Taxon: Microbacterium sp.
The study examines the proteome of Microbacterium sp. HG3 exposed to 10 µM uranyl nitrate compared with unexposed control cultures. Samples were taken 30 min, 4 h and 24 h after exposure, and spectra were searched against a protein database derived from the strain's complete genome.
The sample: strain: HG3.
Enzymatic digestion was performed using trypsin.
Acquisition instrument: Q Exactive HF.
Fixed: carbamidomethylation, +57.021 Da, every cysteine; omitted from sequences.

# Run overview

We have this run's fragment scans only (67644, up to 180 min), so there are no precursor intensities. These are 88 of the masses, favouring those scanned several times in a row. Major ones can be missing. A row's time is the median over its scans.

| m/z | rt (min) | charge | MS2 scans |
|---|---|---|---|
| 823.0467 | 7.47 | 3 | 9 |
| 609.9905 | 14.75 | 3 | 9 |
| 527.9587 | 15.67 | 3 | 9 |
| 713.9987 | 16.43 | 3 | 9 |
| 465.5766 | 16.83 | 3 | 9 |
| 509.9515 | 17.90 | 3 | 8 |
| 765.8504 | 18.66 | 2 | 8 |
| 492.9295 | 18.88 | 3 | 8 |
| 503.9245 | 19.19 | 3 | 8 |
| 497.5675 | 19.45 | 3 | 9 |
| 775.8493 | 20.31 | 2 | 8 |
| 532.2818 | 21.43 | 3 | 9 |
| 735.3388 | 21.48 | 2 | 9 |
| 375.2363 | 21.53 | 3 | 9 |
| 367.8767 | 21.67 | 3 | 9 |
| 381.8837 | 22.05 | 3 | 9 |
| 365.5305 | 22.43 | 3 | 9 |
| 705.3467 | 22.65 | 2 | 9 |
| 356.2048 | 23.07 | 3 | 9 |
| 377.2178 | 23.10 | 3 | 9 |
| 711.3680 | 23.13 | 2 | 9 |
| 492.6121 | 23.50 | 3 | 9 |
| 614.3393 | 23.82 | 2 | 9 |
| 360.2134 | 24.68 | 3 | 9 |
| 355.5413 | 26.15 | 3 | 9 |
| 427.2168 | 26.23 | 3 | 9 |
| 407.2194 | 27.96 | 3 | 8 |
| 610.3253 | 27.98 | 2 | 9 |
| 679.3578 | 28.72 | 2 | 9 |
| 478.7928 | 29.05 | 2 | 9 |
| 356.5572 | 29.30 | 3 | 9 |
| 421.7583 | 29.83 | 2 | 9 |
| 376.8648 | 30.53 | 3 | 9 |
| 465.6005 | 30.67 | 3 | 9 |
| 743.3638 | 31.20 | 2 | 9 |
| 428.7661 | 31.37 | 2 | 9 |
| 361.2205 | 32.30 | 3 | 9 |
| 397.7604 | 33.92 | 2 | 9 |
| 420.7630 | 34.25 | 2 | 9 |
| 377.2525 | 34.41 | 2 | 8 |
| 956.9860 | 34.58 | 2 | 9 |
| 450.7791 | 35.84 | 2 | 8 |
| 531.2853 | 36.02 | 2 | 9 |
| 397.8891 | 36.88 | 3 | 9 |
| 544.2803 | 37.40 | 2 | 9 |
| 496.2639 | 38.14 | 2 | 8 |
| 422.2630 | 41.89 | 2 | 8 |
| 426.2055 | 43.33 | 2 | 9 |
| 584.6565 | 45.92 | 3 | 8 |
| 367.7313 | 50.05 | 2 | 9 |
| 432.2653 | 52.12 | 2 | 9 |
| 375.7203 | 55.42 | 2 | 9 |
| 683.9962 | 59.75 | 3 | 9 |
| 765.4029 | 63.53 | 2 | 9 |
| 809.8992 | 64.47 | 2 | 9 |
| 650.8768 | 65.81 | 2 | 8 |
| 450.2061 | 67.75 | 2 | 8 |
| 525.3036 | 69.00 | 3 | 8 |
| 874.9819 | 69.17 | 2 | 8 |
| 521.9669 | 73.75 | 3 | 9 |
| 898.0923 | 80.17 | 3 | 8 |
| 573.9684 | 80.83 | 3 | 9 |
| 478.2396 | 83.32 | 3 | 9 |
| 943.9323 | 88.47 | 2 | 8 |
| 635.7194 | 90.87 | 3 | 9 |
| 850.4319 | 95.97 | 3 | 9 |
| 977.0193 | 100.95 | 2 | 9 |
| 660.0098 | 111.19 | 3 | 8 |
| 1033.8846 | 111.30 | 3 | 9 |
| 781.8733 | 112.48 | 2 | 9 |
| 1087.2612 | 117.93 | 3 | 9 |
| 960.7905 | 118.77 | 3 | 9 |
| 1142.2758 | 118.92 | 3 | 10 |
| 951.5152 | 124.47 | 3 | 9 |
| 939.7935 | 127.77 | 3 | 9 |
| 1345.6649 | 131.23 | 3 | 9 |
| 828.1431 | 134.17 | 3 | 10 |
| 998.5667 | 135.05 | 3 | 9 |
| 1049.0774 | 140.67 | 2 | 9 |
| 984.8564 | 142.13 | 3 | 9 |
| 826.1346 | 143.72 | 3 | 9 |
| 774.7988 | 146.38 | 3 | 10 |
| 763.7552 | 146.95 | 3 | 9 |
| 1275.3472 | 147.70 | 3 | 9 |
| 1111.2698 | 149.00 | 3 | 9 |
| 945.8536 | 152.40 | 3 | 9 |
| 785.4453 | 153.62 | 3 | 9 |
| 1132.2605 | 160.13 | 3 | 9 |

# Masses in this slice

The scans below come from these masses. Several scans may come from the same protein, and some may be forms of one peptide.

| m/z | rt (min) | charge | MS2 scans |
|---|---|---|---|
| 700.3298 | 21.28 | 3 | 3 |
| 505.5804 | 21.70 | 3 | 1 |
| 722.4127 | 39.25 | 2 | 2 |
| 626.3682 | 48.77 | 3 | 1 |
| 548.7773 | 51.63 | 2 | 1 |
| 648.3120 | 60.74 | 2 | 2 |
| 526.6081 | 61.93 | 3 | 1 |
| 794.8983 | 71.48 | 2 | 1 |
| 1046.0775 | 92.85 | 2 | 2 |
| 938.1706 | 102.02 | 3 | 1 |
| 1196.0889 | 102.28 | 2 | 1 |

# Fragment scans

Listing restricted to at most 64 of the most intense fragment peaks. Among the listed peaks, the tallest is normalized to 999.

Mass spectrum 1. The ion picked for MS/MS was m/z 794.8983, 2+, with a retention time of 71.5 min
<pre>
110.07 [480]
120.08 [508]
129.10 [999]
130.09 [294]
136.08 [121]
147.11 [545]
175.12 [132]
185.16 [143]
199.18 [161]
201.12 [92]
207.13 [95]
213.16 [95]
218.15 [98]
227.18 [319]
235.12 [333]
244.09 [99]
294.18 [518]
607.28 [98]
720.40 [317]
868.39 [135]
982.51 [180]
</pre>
Sequence: DGSPHLFNPETVFK isolated at M+1
Reliability: 0.90
Source protein: Glutamate synthase (MLI01_18760, A0A4Y4B5C8, Microbacterium maritypicum)
Matched peaks:
* 129.10 = y1-H2O
* 147.11 = y1
* 294.18 = y2
* 120.08 = immonium F
* 110.07 = immonium H
* 235.12 = internal PH
* 130.09 = y1-NH3
* 868.39 = b8
* 607.28 = b6
* 207.13 = internal PH-CO

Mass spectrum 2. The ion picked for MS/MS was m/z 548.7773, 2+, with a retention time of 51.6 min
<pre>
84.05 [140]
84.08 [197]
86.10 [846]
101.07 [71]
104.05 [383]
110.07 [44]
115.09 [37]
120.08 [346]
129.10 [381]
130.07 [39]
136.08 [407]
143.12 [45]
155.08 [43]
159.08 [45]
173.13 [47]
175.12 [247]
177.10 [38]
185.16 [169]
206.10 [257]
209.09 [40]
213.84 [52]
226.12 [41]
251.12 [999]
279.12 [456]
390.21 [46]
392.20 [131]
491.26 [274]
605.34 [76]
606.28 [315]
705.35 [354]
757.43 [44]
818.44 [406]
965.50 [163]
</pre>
Sequence: MFLVDTSQR
Reliability: 0.99
Source protein: Glutamate synthase (MLI01_18760, A0A4Y4B5C8, Microbacterium maritypicum)
Matched peaks:
* 251.12 = a2
* 86.10 = immonium L/I
* 279.12 = b2
* 818.44 = y7
* 104.05 = immonium M
* 705.35 = y6
* 120.08 = immonium F
* 606.28 = y5
* 491.26 = b4
* 175.12 = y1
* 965.50 = y8
* 84.05 = immonium Q-NH3
* 392.20 = b3
* 101.07 = immonium Q
* 390.21 = y3

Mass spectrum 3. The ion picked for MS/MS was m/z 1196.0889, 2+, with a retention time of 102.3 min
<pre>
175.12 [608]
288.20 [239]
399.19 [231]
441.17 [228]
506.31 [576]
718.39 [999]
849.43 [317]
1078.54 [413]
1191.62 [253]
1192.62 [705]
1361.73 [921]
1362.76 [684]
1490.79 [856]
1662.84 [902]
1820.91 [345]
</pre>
Sequence: GAIGSDAGTGDGAGILTQMPDAFLR
Reliability: 0.90
Source protein: Glutamate synthase (MLI01_18760, A0A4Y4B5C8, Microbacterium maritypicum)
Matched peaks:
* 718.39 = y6
* 1361.73 = y12
* 175.12 = y1
* 506.31 = y4
* 1078.54 = y9
* 849.43 = y7
* 1191.62 = y10
* 288.20 = y2

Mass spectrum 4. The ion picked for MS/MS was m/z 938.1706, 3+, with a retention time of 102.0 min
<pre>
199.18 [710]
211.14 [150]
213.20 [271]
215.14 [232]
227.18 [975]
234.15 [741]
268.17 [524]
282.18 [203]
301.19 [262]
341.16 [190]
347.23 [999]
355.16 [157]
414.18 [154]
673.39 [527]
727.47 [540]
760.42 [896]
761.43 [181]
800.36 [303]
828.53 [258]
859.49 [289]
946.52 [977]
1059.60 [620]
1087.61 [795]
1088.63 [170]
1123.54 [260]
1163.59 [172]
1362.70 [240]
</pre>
Sequence: ILLTPMGQTGVEPLGAM[Oxidation]GSDTPIAVLSK
Reliability: 0.85
Source protein: Glutamate synthase (MLI01_18760, A0A4Y4B5C8, Microbacterium maritypicum)
Matched peaks:
* 347.23 = y3
* 227.18 = b2
* 1087.61 = y11
* 234.15 = y2
* 199.18 = a2
* 727.47 = y7
* 268.17 = internal PLG
* 828.53 = y8
* 1362.70 = y14
* 215.14 = y4-NH3++
* 282.18 = internal PIA
* 414.18 = internal PMGQ
* 211.14 = internal PL

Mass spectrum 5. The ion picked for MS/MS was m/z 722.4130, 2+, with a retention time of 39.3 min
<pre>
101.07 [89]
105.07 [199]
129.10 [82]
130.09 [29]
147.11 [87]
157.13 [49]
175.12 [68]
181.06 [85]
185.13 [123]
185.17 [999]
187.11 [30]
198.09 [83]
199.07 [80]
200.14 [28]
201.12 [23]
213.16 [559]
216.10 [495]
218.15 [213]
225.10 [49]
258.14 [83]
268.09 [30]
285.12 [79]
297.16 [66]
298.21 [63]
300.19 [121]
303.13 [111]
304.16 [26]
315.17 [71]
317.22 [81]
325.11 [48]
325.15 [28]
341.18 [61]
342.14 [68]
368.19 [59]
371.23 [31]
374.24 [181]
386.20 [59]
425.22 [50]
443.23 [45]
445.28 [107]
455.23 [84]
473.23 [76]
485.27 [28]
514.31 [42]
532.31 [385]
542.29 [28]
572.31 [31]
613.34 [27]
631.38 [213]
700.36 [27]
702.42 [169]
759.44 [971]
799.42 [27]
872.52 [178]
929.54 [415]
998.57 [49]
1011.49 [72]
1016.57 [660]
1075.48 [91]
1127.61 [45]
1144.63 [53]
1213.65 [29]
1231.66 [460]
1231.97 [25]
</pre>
Sequence: LVSQSGIGAVSAGVAK
Reliability: 0.99
Source protein: Glutamate synthase (MLI01_18760, A0A4Y4B5C8, Microbacterium maritypicum)
Matched peaks:
* 185.17 = a2
* 759.44 = y9
* 1016.57 = y12
* 213.16 = b2
* 216.10 = internal SQ
* 1231.66 = y14
* 929.54 = y11
* 532.31 = y6
* 631.38 = y7
* 218.15 = y2
* 374.24 = y4
* 872.52 = y10
* 702.42 = y8
* 300.19 = b3
* 303.13 = internal SQS
* 445.28 = y5
* 101.07 = immonium Q
* 147.11 = y1
* 258.14 = internal SGI
* 198.09 = internal SQ-H2O
* 129.10 = y1-H2O
* 317.22 = y3
* 285.12 = internal SQS-H2O
* 315.17 = internal VSQ
* 297.16 = internal VSQ-H2O
* 386.20 = internal QSGI
* 1144.63 = y13
* 998.57 = y12-H2O
* 1127.61 = b13
* 572.31 = b6
* 187.11 = internal VS
* 130.09 = y1-NH3
* 1213.65 = y14-H2O
* 200.14 = y2-H2O
* 201.12 = y2-NH3

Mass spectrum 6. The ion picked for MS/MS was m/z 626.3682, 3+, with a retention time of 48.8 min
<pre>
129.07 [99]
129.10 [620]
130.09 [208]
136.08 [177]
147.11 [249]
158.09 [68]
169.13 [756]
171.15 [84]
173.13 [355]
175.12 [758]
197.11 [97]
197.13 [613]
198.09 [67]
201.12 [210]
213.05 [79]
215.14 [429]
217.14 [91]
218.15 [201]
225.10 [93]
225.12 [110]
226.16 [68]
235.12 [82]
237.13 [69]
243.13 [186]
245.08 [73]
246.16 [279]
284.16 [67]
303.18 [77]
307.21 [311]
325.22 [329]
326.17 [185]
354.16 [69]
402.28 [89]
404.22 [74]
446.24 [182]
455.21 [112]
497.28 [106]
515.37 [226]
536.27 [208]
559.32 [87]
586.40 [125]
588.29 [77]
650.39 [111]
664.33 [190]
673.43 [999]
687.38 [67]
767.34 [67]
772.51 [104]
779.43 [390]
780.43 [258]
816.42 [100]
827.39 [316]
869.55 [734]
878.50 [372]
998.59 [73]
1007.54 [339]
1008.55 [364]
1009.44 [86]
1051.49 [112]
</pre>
Sequence: KPVPLDEVEPVSAIVKR isolated at M+1
Reliability: 0.99
Source protein: Glutamate synthase (MLI01_18760, A0A4Y4B5C8, Microbacterium maritypicum)
Matched peaks:
* 673.43 = y6
* 175.12 = y1
* 869.55 = y8
* 779.43 = b7
* 878.50 = b8
* 1008.55 = b9 M+1
* 1007.54 = b9
* 325.22 = b3
* 307.21 = b3-H2O
* 515.37 = y4
* 586.40 = y5
* 455.21 = internal PLDE
* 650.39 = b6
* 772.51 = y7
* 402.28 = y3
* 998.59 = y9
* 158.09 = y1-NH3
* 226.16 = b2
* 284.16 = internal PVS

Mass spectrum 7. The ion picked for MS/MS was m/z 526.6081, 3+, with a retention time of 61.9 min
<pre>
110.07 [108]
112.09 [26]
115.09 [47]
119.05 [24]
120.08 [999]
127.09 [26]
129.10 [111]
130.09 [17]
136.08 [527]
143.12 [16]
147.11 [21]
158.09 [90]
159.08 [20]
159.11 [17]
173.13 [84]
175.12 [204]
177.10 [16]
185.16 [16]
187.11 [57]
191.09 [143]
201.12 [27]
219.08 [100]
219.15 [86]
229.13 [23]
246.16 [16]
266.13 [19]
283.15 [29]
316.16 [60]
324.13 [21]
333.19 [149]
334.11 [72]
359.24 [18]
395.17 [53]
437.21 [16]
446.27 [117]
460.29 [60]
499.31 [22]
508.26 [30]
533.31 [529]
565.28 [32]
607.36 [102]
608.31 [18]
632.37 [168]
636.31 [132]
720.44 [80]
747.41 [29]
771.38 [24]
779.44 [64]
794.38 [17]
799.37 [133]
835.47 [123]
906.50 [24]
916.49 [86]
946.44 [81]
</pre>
Sequence: AGHELGAYFVSLSAR
Reliability: 0.99
Source protein: Glutamate synthase (MLI01_18760, A0A4Y4B5C8, Microbacterium maritypicum)
Matched peaks:
* 120.08 = immonium F
* 533.31 = y5
* 136.08 = immonium Y
* 175.12 = y1
* 632.37 = y6
* 333.19 = y3
* 799.37 = b8
* 636.31 = b7
* 446.27 = y4
* 110.07 = immonium H
* 158.09 = y1-NH3
* 173.13 = internal SL-CO
* 946.44 = b9
* 779.44 = y7
* 316.16 = y3-NH3
* 187.11 = internal VS
* 395.17 = b4
* 565.28 = b6
* 508.26 = b5
* 283.15 = b6++
* 201.12 = internal SL
* 112.09 = immonium R-NH3
* 771.38 = a8
* 229.13 = y2-NH3
* 324.13 = internal GHE
* 159.08 = internal SA
* 266.13 = b3
* 159.11 = internal VS-CO
* 437.21 = internal GHEL
* 246.16 = y2
Likely co-fragmented peptide: M[Oxidation]ADLFTAIR [z=2] - b2 219.08, b3 334.11, y3 359.24, y4 460.29, y5 607.36, y6 720.44, y7 835.47, y8 906.50

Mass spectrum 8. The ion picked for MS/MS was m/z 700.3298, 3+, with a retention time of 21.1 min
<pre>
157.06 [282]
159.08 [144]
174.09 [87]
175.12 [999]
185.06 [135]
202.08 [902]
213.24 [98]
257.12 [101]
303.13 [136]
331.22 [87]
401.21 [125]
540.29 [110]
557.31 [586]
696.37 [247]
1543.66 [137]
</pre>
Sequence: SNTGEGGEDPDRLVDPERR
Reliability: 0.90
Source protein: Glutamate synthase (MLI01_18760, A0A4Y4B5C8, Microbacterium maritypicum)
Matched peaks:
* 175.12 = y1
* 202.08 = b2
* 557.31 = y4
* 696.37 = internal PDRLVD
* 159.08 = internal TG
* 303.13 = b3
* 185.06 = b2-NH3
* 540.29 = y4-NH3
* 331.22 = y2
* 174.09 = a2

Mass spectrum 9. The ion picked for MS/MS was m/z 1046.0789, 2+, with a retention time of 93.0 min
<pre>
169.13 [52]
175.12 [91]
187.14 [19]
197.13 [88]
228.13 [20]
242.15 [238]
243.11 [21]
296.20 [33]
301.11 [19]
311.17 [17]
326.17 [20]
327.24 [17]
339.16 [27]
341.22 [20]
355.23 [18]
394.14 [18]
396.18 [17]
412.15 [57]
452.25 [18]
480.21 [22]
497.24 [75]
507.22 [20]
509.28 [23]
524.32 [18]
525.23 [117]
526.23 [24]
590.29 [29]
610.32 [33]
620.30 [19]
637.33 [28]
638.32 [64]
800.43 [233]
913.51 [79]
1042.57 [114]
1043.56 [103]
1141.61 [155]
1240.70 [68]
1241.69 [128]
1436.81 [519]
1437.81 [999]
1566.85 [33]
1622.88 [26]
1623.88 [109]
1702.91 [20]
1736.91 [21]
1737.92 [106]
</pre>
Sequence: GALLNGEPVVVELPIANTER
Reliability: 0.99
Source protein: Glutamate synthase (MLI01_18760, A0A4Y4B5C8, Microbacterium maritypicum)
Matched peaks:
* 1436.81 = y13
* 242.15 = b3
* 800.43 = y7
* 1141.61 = y10
* 1042.57 = y9
* 175.12 = y1
* 197.13 = internal PV
* 913.51 = y8
* 1240.70 = y11
* 638.32 = b7-NH3
* 169.13 = internal PV-CO
* 296.20 = internal PVV
* 590.29 = y5
* 637.33 = b7-H2O
* 1622.88 = y15
* 509.28 = b6-NH3
* 1736.91 = y16
* 326.17 = internal EPV
* 228.13 = internal LN
* 341.22 = internal LLN
* 301.11 = internal NGE
* 355.23 = b4
* 452.25 = b5-NH3
* 327.24 = a4

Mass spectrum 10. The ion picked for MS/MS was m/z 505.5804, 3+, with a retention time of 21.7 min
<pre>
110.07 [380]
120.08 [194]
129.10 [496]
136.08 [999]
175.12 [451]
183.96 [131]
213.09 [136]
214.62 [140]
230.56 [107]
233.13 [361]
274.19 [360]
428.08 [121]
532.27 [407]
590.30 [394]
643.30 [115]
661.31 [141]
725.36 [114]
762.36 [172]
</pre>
Sequence: QRTFGYTEEEVR
Reliability: 0.99
Source protein: Glutamate synthase (MLI01_18760, A0A4Y4B5C8, Microbacterium maritypicum)
Matched peaks:
* 136.08 = immonium Y
* 175.12 = y1
* 532.27 = y4
* 590.30 = b5
* 274.19 = y2
* 120.08 = immonium F
* 762.36 = y6
* 661.31 = y5
* 643.30 = y5-H2O

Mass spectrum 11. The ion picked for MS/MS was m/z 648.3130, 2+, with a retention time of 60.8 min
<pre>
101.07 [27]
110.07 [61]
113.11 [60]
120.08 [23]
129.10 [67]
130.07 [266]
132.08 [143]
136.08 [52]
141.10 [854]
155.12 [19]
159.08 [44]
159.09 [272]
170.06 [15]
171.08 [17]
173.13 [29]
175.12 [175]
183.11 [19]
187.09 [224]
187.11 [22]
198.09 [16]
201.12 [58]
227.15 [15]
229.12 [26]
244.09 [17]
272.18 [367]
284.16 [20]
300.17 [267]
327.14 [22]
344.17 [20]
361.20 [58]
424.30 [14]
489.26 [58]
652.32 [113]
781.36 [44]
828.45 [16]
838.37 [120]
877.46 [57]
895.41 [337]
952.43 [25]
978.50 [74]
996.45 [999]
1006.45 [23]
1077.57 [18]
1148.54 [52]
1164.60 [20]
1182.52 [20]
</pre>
Sequence: LWTGGEYQWR
Reliability: 0.99
Source protein: Glutamate synthase (MLI01_18760, A0A4Y4B5C8, Microbacterium maritypicum)
Matched peaks:
* 996.45 = y8
* 272.18 = a2
* 895.41 = y7
* 159.09 = immonium W
* 300.17 = b2
* 175.12 = y1
* 652.32 = y4
* 361.20 = y2
* 489.26 = y3
* 136.08 = immonium Y
* 159.08 = internal TG
* 781.36 = y5
* 101.07 = immonium Q
* 1182.52 = y9
* 344.17 = y2-NH3
* 244.09 = internal GGE

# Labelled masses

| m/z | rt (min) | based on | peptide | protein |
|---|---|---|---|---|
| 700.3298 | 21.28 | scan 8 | SNTGEGGEDPDRLVDPERR | Glutamate synthase (A0A4Y4B5C8) |
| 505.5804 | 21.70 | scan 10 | QRTFGYTEEEVR | Glutamate synthase (A0A4Y4B5C8) |
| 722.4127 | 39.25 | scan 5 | LVSQSGIGAVSAGVAK | Glutamate synthase (A0A4Y4B5C8) |
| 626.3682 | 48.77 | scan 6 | KPVPLDEVEPVSAIVKR isolated at M+1 | Glutamate synthase (A0A4Y4B5C8) |
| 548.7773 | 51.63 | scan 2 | MFLVDTSQR | Glutamate synthase (A0A4Y4B5C8) |
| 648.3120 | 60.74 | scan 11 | LWTGGEYQWR | Glutamate synthase (A0A4Y4B5C8) |
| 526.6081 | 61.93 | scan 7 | AGHELGAYFVSLSAR | Glutamate synthase (A0A4Y4B5C8) |
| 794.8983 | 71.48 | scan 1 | DGSPHLFNPETVFK isolated at M+1 | Glutamate synthase (A0A4Y4B5C8) |
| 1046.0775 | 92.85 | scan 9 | GALLNGEPVVVELPIANTER | Glutamate synthase (A0A4Y4B5C8) |
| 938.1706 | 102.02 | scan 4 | ILLTPMGQTGVEPLGAM[Oxidation]GSDTPIAVLSK | Glutamate synthase (A0A4Y4B5C8) |
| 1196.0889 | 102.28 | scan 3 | GAIGSDAGTGDGAGILTQMPDAFLR | Glutamate synthase (A0A4Y4B5C8) |

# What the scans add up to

- Scans 1, 2, 3, 4, 5, 6, 7, 8, 9, 10 and 11: 11 peptides of Glutamate synthase (MLI01_18760, A0A4Y4B5C8, Microbacterium maritypicum). These scans cover residues 60-84, 186-200, 414-422, 471-510, 802-811, 813-826, 868-884, 914-932, 1028-1043 and 1251-1270 of its 1525 residues.